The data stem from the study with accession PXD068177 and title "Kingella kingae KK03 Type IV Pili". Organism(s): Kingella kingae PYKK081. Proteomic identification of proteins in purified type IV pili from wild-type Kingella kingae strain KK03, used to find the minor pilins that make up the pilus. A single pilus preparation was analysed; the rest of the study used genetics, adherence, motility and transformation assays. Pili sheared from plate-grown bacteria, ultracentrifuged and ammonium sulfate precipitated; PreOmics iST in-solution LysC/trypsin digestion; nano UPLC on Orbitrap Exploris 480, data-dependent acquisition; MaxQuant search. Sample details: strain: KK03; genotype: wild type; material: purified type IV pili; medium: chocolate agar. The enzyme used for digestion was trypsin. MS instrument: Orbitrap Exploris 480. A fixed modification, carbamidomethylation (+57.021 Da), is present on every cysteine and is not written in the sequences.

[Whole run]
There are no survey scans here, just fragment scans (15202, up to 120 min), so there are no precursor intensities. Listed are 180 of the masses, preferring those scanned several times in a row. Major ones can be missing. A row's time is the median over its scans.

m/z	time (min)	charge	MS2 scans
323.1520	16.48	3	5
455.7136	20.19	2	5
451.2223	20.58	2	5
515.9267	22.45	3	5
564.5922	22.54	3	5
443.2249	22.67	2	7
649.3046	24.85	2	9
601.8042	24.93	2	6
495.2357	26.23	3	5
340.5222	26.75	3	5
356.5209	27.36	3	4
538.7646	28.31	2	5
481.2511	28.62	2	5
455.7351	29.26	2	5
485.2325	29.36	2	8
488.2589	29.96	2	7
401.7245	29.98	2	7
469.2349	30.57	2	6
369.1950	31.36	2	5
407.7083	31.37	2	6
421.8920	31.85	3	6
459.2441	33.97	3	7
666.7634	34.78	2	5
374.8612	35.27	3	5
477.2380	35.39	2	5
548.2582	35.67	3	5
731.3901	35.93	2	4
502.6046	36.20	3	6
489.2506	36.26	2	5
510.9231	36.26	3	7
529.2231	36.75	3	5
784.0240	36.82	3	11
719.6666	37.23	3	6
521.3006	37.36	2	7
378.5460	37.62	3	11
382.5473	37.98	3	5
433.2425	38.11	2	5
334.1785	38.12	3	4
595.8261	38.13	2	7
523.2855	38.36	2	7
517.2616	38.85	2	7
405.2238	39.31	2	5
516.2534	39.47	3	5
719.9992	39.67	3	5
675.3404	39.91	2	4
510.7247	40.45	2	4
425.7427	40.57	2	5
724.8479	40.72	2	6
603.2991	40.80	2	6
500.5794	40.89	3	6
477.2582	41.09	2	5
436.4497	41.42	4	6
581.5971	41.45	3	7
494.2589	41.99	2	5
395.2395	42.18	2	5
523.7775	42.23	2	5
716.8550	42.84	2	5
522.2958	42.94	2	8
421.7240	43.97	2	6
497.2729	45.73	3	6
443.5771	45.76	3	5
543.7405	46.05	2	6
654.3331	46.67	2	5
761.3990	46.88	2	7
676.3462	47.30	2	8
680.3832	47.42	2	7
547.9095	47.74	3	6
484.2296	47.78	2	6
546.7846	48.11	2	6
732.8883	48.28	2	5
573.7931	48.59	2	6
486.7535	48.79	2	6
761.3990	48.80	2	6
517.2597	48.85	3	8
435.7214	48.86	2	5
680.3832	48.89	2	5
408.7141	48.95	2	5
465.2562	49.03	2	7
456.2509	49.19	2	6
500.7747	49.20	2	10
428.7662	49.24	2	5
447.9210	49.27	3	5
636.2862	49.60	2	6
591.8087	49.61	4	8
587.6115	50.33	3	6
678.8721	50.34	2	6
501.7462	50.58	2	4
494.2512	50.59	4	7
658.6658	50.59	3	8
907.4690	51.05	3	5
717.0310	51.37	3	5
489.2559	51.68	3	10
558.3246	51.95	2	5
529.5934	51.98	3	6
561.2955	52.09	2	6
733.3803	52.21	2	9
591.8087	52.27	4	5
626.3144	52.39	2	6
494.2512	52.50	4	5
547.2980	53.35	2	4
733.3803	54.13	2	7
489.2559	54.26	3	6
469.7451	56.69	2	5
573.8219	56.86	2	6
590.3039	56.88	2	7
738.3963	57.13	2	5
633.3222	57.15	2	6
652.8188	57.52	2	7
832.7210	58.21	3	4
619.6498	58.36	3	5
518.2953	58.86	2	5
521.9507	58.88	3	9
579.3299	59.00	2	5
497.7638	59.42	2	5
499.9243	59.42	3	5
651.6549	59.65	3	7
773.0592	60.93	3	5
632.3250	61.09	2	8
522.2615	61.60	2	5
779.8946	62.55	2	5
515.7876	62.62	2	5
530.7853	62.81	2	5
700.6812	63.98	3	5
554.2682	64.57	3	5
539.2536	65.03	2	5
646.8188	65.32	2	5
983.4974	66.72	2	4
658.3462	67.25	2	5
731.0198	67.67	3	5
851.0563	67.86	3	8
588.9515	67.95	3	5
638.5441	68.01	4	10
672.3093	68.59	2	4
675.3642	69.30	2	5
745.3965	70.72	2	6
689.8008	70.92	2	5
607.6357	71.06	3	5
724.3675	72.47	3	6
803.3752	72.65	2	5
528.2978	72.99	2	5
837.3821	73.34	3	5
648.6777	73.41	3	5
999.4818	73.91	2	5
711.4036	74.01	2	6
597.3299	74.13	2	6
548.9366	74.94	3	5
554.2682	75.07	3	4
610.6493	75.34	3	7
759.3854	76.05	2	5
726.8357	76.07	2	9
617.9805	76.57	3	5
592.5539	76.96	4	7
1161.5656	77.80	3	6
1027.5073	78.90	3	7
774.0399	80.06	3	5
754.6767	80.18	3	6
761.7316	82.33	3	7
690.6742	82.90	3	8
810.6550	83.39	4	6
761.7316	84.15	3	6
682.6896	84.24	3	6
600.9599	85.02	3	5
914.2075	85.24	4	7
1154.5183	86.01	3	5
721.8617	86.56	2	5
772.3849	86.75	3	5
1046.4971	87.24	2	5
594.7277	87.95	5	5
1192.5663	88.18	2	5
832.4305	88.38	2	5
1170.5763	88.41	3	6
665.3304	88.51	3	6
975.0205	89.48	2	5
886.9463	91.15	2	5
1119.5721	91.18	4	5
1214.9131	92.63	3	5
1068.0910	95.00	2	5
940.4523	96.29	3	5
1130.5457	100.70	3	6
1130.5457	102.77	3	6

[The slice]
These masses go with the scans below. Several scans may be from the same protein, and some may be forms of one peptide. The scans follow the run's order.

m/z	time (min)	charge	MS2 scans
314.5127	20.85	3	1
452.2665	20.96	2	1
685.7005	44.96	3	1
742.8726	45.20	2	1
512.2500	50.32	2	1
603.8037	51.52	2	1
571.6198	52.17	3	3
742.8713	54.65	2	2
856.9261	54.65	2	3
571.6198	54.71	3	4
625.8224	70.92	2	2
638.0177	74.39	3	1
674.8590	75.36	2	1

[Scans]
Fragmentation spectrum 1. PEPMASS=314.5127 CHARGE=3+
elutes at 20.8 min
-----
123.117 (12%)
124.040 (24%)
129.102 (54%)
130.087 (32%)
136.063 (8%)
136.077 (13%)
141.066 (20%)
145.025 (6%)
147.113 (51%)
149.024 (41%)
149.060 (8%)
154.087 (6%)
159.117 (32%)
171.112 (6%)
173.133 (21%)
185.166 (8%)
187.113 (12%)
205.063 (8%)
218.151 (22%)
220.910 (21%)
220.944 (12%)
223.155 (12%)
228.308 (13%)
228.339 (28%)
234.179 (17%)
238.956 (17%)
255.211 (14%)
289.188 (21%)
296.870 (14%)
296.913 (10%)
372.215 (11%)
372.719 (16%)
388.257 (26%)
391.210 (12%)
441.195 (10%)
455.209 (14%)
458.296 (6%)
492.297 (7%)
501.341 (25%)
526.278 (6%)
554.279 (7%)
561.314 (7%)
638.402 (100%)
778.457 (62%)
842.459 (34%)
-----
Peak assignments: 147.11: y1 | 218.15: y2 | 289.19: y3 | 388.26: y4 | 501.34: y5 | 638.40: y6 | 842.46: y8 | 441.20: b4 | 554.28: b5 | 130.09: y1-NH3 | 778.46: y8-CH4SO | 129.10: a2 | 171.11: internal VA | 205.06: internal GM(+15.99) | 455.21: internal GM(+15.99)HI
Likeliest peptide: VGM(+15.99)HIVAAK
Confidence in the match: 99%
Source protein: Elongation factor Ts (tsf, A0AAX2J2T0)

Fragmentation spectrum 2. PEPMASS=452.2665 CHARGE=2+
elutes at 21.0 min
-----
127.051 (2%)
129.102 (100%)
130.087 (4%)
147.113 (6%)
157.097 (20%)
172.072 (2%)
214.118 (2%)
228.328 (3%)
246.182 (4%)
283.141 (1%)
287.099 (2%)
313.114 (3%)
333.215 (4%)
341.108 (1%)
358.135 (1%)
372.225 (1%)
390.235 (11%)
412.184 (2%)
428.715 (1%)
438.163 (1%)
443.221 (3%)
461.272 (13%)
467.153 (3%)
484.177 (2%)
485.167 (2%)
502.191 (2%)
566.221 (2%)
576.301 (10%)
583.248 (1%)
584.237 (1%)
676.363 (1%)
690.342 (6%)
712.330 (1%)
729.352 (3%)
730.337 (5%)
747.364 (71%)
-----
Peak assignments: none
Likeliest peptide: unidentified
A peptide near this m/z would explain some peaks: GVGNDAGSVK (2+), giving 147.11: y1 | 157.10: b2 | 214.12: b3 | 246.18: y2 | 333.22: y3 | 390.24: y4 | 461.27: y5 | 576.30: y6 | 690.34: y7 | 747.36: y8

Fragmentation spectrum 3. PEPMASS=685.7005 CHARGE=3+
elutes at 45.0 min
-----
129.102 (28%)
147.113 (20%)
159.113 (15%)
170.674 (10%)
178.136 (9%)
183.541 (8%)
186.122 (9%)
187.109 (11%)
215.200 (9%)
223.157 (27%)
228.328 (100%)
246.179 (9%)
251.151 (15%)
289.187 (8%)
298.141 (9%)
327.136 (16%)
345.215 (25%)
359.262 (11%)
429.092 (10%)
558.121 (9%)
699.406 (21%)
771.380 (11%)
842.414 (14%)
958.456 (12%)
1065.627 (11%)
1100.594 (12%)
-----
Peak assignments: 147.11: y1 | 289.19: y3 | 699.41: y7 | 1100.59: y11 | 251.15: b2 | 771.38: b6 | 842.41: b7 | 129.10: y1-H2O | 223.16: a2 | 298.14: internal PAE
Likeliest peptide: HIYTQQAIESGKPAEIAAK
Confidence in the match: 90%
Source protein: Elongation factor Ts (tsf, A0AAX2J2T0)

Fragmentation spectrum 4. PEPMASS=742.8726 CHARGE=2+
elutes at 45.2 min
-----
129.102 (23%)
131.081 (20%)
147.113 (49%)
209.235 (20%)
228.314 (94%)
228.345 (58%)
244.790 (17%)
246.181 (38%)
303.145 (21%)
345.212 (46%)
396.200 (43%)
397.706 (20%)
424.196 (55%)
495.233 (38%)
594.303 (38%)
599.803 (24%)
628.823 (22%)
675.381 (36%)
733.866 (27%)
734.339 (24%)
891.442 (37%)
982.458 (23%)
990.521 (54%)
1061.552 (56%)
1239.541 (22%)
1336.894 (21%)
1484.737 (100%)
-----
Peak assignments: 147.11: y1 | 246.18: y2 | 891.44: y8 | 990.52: y9 | 1061.55: y10 | 599.80: y11^2 | 424.20: b5 | 495.23: b6 | 594.30: b7 | 982.46: b11 | 1239.54: b13 | 129.10: y1-H2O | 131.08: a2 | 396.20: a5 | 733.87: p-H2O^2 | 1484.74: p
Likeliest peptide: SAAGHAVTDTAQEVK
Confidence in the match: 99%
Source protein: Entericidin B membrane lipoprotein (NCTC10529_02022, A0AAX2J687)

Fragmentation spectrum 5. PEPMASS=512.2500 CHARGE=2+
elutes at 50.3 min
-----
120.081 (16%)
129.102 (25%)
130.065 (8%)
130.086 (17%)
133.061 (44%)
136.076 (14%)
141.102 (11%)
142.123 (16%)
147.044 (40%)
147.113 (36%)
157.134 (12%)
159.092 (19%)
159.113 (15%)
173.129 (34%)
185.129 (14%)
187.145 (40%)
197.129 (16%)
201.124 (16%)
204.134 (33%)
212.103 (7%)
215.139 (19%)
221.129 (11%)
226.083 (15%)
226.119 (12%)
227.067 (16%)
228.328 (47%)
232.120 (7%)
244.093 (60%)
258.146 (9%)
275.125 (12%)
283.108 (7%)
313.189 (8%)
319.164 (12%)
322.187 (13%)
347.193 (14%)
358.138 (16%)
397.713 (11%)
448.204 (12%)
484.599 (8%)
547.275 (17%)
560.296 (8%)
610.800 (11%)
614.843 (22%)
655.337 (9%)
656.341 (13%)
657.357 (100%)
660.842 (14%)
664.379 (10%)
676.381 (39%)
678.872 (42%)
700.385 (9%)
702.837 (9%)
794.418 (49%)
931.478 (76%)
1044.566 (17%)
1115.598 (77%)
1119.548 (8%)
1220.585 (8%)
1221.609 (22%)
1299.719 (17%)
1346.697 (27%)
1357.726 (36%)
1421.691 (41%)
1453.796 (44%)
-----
Peak assignments: 147.11: y1 | 204.13: y2 | 215.14: b2 | 129.10: y1-H2O | 130.09: y1-NH3 | 197.13: b2-H2O | 187.15: a2 | 120.08: imm. F
Likeliest peptide: TLFGPSGCGK
Confidence in the match: 45%
Source protein: Aliphatic sulfonates import ATP-binding protein SsuB (ssuB_2, A0AAX2J4B9), if the peptide is right

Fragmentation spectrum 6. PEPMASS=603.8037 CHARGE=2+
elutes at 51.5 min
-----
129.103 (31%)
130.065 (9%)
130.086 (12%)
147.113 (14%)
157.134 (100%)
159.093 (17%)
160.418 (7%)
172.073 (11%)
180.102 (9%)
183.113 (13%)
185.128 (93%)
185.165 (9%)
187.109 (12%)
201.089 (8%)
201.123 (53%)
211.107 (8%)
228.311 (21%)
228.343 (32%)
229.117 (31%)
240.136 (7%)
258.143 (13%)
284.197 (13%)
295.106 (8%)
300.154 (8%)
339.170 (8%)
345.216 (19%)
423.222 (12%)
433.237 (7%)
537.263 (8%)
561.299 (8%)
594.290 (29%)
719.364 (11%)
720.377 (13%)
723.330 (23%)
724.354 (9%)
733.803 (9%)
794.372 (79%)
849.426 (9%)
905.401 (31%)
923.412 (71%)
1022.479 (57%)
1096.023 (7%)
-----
Peak assignments: 147.11: y1 | 423.22: y3 | 537.26: y4 | 594.29: y5 | 723.33: y6 | 794.37: y7 | 923.41: y8 | 1022.48: y9 | 185.13: b2 | 284.20: b3 | 129.10: y1-H2O | 130.09: y1-NH3 | 258.14: y2-H2O | 905.40: y8-H2O | 157.13: a2 | 172.07: internal GN | 201.09: internal EA | 201.12: internal VE-CO | 211.11: internal VE-H2O | 229.12: internal VE | 300.15: internal VEA
Likeliest peptide: ALVEAEGNFEK
Confidence in the match: 99%
Source protein: Elongation factor Ts (tsf, A0AAX2J2T0)

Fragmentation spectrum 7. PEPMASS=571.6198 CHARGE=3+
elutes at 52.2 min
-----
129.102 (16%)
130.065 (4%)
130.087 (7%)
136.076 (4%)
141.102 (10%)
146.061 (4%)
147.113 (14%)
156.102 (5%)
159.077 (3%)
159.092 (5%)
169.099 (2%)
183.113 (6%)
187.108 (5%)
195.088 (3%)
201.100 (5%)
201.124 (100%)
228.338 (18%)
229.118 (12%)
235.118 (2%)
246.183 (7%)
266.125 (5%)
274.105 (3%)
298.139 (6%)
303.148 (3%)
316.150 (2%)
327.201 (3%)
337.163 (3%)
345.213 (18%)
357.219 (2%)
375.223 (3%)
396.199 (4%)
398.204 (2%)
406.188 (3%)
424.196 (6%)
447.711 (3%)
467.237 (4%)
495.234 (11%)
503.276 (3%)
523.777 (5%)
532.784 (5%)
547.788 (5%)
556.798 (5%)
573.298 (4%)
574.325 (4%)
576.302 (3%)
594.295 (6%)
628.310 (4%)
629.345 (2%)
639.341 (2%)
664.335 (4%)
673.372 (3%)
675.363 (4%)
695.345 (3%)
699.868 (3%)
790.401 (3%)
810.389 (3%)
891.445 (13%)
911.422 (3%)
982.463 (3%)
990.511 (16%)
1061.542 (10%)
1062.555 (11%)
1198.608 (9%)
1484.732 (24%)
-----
Compared with scan 4, the neutral mass is about 228.11 Da heavier. Recurring here: that scan's y1, y2, y8, y9 and y10.
Peak assignments: 147.11: y1 | 246.18: y2 | 375.22: y3 | 503.28: y4 | 574.33: y5 | 675.36: y6 | 790.40: y7 | 891.45: y8 | 990.51: y9 | 1061.54: y10 | 1198.61: y11 | 628.31: y12^2 | 1484.73: y15 | 229.12: b2 | 316.15: b3 | 129.10: y1-H2O | 130.09: y1-NH3 | 357.22: y3-H2O | 298.14: b3-H2O | 201.12: a2 | 159.08: internal SA | 195.09: internal GH | 266.13: internal AGH | 337.16: internal AAGH | 1062.56: y10 13C
Likeliest peptide: DISAAGHAVTDTAQEVK
Confidence in the match: 99%
Source protein: Entericidin B membrane lipoprotein (NCTC10529_02022, A0AAX2J687)

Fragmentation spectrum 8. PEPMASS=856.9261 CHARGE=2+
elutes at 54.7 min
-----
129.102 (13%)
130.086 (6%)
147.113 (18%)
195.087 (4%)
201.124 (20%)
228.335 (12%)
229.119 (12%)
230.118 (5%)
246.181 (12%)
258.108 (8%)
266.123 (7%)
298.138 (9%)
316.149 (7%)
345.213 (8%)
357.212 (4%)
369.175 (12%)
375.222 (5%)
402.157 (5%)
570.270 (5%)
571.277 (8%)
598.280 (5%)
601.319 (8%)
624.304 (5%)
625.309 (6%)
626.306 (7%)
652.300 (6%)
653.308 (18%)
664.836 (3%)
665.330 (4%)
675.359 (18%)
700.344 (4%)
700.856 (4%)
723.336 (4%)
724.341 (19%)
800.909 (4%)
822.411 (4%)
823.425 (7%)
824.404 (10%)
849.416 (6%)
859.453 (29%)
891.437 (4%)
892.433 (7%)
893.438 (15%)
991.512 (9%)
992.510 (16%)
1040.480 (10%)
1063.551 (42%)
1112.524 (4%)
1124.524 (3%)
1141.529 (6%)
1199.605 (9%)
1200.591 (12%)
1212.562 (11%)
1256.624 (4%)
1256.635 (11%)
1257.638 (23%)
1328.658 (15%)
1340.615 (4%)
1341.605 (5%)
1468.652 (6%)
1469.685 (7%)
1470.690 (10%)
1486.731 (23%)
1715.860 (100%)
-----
The same neutral mass as scan 7, in a different charge state, but 2 min later. The peaks in common include scan 7's b2, b3, y1, y2, y3, y6 and y8.
Peak assignments: 147.11: y1 | 246.18: y2 | 375.22: y3 | 675.36: y6 | 891.44: y8 | 229.12: b2 | 316.15: b3 | 652.30: b7 | 723.34: b8 | 822.41: b9 | 570.27: b12^2 | 129.10: y1-H2O | 130.09: y1-NH3 | 357.21: y3-H2O | 298.14: b3-H2O | 369.18: b4-H2O | 201.12: a2 | 624.30: a7 | 266.12: internal AGH
Likeliest peptide: DISAAGHAVTDTAQEVK
Confidence in the match: 99%
Source protein: Entericidin B membrane lipoprotein (NCTC10529_02022, A0AAX2J687)

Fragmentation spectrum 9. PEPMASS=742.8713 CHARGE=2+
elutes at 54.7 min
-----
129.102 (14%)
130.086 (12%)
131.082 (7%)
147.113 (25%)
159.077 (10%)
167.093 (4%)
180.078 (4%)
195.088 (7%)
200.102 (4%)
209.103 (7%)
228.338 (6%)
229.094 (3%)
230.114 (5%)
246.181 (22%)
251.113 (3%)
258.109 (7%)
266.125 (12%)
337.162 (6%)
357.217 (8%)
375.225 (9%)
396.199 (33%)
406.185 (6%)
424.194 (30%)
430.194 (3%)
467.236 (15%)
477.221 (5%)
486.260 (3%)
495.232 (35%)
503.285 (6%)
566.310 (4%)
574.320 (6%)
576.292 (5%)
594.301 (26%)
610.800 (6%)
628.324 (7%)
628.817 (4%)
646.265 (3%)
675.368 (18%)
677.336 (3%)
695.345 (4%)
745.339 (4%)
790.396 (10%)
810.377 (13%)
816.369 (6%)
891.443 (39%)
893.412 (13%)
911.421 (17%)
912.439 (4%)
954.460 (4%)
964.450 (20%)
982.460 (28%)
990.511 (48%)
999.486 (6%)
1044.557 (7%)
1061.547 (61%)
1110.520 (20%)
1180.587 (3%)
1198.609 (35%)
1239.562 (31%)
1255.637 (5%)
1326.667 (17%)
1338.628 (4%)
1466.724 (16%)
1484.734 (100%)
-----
Same precursor as scan 4, but 9 min later. Recurring here: that scan's b7, b11, b13, y1, y2, y8, y9 and y10.
Peak assignments: 147.11: y1 | 246.18: y2 | 375.23: y3 | 503.29: y4 | 574.32: y5 | 675.37: y6 | 790.40: y7 | 891.44: y8 | 990.51: y9 | 1061.55: y10 | 1198.61: y11 | 1255.64: y12 | 628.32: y12^2 | 1326.67: y13 | 159.08: b2 | 230.11: b3 | 424.19: b5 | 495.23: b6 | 594.30: b7 | 695.35: b8 | 810.38: b9 | 911.42: b10 | 982.46: b11 | 1110.52: b12 | 1239.56: b13 | 1338.63: b14 | 129.10: y1-H2O | 130.09: y1-NH3 | 357.22: y3-H2O | 486.26: y4-NH3 | 1180.59: y11-H2O | 406.19: b5-H2O | 477.22: b6-H2O | 576.29: b7-H2O | 677.34: b8-H2O | 893.41: b10-H2O | 964.45: b11-H2O | 131.08: a2 | 396.20: a5 | 467.24: a6 | 566.31: a7 | 954.46: a11 | 1484.73: p | 167.09: internal GH-CO | 195.09: internal GH | 200.10: internal AQ | 209.10: internal HA | 258.11: internal QE | 266.13: internal AGH | 337.16: internal AAGH | 430.19: internal TAQE
Likeliest peptide: SAAGHAVTDTAQEVK
Confidence in the match: 99%
Source protein: Entericidin B membrane lipoprotein (NCTC10529_02022, A0AAX2J687)

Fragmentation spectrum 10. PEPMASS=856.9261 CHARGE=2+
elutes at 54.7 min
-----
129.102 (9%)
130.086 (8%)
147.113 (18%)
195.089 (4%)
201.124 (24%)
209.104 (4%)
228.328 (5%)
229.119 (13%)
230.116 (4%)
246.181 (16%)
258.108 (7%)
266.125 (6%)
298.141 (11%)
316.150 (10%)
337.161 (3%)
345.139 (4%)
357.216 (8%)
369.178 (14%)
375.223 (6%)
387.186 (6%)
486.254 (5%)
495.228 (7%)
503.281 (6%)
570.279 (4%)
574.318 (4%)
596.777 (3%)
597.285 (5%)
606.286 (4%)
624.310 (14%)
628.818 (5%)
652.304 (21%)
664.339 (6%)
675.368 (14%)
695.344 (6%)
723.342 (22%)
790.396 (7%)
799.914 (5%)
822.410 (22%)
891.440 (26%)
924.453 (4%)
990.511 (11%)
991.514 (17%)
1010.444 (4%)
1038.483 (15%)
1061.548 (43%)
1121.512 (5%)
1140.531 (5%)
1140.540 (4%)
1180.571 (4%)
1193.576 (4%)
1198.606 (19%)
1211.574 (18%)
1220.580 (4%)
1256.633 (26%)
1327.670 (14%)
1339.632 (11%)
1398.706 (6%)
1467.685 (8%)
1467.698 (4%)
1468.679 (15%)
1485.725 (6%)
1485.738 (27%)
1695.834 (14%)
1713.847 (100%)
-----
The same precursor as scan 8 and at about the same time. Recurring here: that scan's b7, b8, b9, y1, y2, y3, y6 and y8.
Peak assignments: 147.11: y1 | 246.18: y2 | 375.22: y3 | 503.28: y4 | 574.32: y5 | 675.37: y6 | 790.40: y7 | 891.44: y8 | 990.51: y9 | 1061.55: y10 | 1198.61: y11 | 229.12: b2 | 316.15: b3 | 387.19: b4 | 652.30: b7 | 723.34: b8 | 822.41: b9 | 1038.48: b11 | 1467.69: b15 | 129.10: y1-H2O | 130.09: y1-NH3 | 357.22: y3-H2O | 486.25: y4-NH3 | 1467.70: y15-NH3 | 298.14: b3-H2O | 369.18: b4-H2O | 1121.51: b12-H2O | 596.78: b13-H2O^2 | 201.12: a2 | 624.31: a7 | 695.34: a8 | 195.09: internal GH | 209.10: internal HA | 258.11: internal QE | 266.13: internal AGH | 337.16: internal AAGH
Likeliest peptide: DISAAGHAVTDTAQEVK
Confidence in the match: 99%
Source protein: Entericidin B membrane lipoprotein (NCTC10529_02022, A0AAX2J687)

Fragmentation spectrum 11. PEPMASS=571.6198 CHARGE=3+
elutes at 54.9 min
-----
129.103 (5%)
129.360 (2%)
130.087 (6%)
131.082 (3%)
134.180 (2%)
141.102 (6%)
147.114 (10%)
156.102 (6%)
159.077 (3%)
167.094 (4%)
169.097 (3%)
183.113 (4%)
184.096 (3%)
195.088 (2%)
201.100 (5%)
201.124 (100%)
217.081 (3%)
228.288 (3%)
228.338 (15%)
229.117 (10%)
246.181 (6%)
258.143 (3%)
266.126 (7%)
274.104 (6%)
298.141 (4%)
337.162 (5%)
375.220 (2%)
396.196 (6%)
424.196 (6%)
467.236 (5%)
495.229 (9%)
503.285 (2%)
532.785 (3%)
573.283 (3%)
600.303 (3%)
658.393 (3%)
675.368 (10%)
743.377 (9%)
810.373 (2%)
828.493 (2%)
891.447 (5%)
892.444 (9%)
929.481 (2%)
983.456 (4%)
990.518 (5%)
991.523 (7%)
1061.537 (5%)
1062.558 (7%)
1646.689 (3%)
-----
Same precursor as scan 7, but 3 min later. Shared peaks include scan 7's y1, y2, y3, y4, y6, y8, y9 and y10.
Peak assignments: 147.11: y1 | 246.18: y2 | 375.22: y3 | 503.29: y4 | 675.37: y6 | 891.45: y8 | 990.52: y9 | 1061.54: y10 | 229.12: b2 | 129.10: y1-H2O | 130.09: y1-NH3 | 298.14: b3-H2O | 201.12: a2 | 131.08: internal SA-CO | 159.08: internal SA | 167.09: internal GH-CO | 195.09: internal GH | 217.08: internal TD | 266.13: internal AGH | 337.16: internal AAGH
Likeliest peptide: DISAAGHAVTDTAQEVK
Confidence in the match: 99%
Source protein: Entericidin B membrane lipoprotein (NCTC10529_02022, A0AAX2J687)

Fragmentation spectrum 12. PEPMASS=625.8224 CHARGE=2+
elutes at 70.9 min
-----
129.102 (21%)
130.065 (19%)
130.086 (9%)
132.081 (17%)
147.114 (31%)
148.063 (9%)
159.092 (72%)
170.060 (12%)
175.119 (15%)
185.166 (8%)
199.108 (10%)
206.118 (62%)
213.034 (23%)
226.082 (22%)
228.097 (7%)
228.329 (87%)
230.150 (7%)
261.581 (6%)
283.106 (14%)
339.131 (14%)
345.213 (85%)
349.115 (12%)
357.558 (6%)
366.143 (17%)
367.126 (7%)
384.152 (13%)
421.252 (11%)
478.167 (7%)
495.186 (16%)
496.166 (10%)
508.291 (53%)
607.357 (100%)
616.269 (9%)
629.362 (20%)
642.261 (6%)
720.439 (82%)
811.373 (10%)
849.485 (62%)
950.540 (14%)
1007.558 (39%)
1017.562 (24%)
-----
Peak assignments: 175.12: y1 | 421.25: y3 | 508.29: y4 | 607.36: y5 | 720.44: y6 | 849.49: y7 | 950.54: y8 | 1007.56: y9 | 226.08: b2-H2O | 283.11: b3-H2O | 384.15: b4-H2O
Likeliest peptide: ENGTEIVSFVR
Confidence in the match: 99%
Source protein: Elongation factor Ts (tsf, A0AAX2J2T0)

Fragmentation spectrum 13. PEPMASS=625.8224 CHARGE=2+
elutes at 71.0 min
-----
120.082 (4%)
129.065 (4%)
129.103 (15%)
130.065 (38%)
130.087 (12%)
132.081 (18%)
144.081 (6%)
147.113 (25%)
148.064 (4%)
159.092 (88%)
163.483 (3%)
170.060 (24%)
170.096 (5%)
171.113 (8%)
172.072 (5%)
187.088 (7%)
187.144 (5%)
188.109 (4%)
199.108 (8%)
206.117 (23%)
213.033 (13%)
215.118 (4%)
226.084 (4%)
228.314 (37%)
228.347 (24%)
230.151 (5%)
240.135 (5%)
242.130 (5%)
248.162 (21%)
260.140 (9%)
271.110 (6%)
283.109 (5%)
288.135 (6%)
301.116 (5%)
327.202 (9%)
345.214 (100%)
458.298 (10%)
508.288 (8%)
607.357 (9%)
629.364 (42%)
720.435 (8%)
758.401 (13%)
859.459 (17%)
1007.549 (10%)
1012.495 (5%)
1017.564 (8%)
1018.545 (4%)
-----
Same precursor as scan 12 and at about the same time. Shared peaks include scan 12's y4, y5, y6 and y9.
Peak assignments: 508.29: y4 | 607.36: y5 | 720.44: y6 | 1007.55: y9 | 301.12: b3 | 226.08: b2-H2O | 283.11: b3-H2O | 120.08: imm. F
Likeliest peptide: ENGTEIVSFVR
Confidence in the match: 90%
Source protein: Elongation factor Ts (tsf, A0AAX2J2T0)

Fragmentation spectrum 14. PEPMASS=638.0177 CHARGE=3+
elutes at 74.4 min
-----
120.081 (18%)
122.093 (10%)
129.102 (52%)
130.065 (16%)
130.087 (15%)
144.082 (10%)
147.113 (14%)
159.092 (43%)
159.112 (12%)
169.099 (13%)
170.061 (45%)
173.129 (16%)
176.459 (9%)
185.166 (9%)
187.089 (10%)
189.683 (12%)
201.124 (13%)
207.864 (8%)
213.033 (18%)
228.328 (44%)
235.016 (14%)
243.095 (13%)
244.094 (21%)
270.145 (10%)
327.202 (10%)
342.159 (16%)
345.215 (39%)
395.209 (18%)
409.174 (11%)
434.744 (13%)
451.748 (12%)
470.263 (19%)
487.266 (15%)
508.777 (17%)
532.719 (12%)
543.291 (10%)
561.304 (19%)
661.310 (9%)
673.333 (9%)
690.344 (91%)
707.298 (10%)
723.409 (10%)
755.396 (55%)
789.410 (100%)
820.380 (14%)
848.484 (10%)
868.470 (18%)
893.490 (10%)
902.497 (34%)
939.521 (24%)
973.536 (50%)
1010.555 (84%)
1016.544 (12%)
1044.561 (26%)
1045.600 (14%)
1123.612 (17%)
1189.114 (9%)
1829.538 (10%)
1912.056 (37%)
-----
Peak assignments: 147.11: y1 | 561.30: y4 | 690.34: y5 | 789.41: y6 | 395.21: y6^2 | 902.50: y7 | 451.75: y7^2 | 973.54: y8 | 487.27: y8^2 | 1044.56: y9 | 755.40: b7 | 868.47: b8 | 434.74: b8^2 | 939.52: b9 | 470.26: b9^2 | 1010.56: b10 | 129.10: y1-H2O | 130.09: y1-NH3 | 543.29: y4-H2O | 169.10: internal PA | 173.13: internal TV-CO | 201.12: internal TV | 270.15: internal PAT
Likeliest peptide: KPATVEELAALVEEERK
Confidence in the match: 99%
Source protein: Elongation factor Ts (tsf, A0AAX2J2T0)

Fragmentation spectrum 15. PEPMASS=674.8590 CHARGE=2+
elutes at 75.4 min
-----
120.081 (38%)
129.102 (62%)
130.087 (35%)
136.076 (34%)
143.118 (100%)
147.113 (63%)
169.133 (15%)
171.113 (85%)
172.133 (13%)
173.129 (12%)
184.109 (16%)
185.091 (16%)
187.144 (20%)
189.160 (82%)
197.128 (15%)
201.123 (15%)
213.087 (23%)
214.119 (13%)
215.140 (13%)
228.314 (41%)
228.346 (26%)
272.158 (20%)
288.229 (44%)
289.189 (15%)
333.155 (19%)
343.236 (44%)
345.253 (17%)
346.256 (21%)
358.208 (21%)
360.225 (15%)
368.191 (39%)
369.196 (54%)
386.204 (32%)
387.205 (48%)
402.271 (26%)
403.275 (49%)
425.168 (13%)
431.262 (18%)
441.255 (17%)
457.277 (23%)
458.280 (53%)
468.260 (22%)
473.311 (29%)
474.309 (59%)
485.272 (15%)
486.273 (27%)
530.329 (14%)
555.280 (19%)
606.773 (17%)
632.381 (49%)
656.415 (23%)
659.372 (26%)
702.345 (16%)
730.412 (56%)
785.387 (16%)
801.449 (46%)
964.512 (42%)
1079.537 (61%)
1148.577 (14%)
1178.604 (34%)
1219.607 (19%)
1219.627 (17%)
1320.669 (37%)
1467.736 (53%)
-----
Peak assignments: 147.11: y1 | 289.19: y3 | 360.23: y4 | 431.26: y5 | 530.33: y6 | 659.37: y7 | 730.41: y8 | 801.45: y9 | 964.51: y10 | 1079.54: y11 | 1178.60: y12 | 171.11: b2 | 129.10: y1-H2O | 130.09: y1-NH3 | 201.12: y2-NH3 | 272.16: y3-NH3 | 143.12: a2 | 214.12: internal AAA | 136.08: imm. Y
Likeliest peptide: AVVDYAAEVAAAAK
Confidence in the match: 99%
Source protein: Elongation factor Ts (tsf, A0AAX2J2T0)

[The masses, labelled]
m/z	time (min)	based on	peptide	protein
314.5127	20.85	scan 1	VGM(+15.99)HIVAAK	tsf
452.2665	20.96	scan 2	unknown	-
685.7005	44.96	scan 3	HIYTQQAIESGKPAEIAAK	tsf
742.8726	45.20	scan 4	SAAGHAVTDTAQEVK	Entericidin B membrane lipoprotein (A0AAX2J687)
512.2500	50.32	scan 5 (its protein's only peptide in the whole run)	TLFGPSGCGK (only a guess)	Aliphatic sulfonates import ATP-binding protein SsuB (A0AAX2J4B9), if the peptide is right (rests on one peptide)
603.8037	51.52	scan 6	ALVEAEGNFEK	tsf
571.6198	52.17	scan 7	DISAAGHAVTDTAQEVK	Entericidin B membrane lipoprotein (A0AAX2J687)
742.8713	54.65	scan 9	SAAGHAVTDTAQEVK	Entericidin B membrane lipoprotein (A0AAX2J687)
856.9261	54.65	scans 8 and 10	DISAAGHAVTDTAQEVK	Entericidin B membrane lipoprotein (A0AAX2J687)
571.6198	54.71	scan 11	DISAAGHAVTDTAQEVK	Entericidin B membrane lipoprotein (A0AAX2J687)
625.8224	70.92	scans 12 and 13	ENGTEIVSFVR	tsf
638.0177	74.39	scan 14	KPATVEELAALVEEERK	tsf
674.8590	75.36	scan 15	AVVDYAAEVAAAAK	tsf

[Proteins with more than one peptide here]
- Scans 1, 3, 6, 12, 13, 14 and 15: 6 peptides of Elongation factor Ts (tsf, A0AAX2J2T0). These scans cover residues 26-36, 104-120, 171-179, 198-216, 250-260 and 270-283 of its 284 residues.
- Scans 4, 7, 8, 9, 10 and 11: 2 peptides of Entericidin B membrane lipoprotein (NCTC10529_02022, A0AAX2J687). These scans cover residues 27-43 of its 46 residues.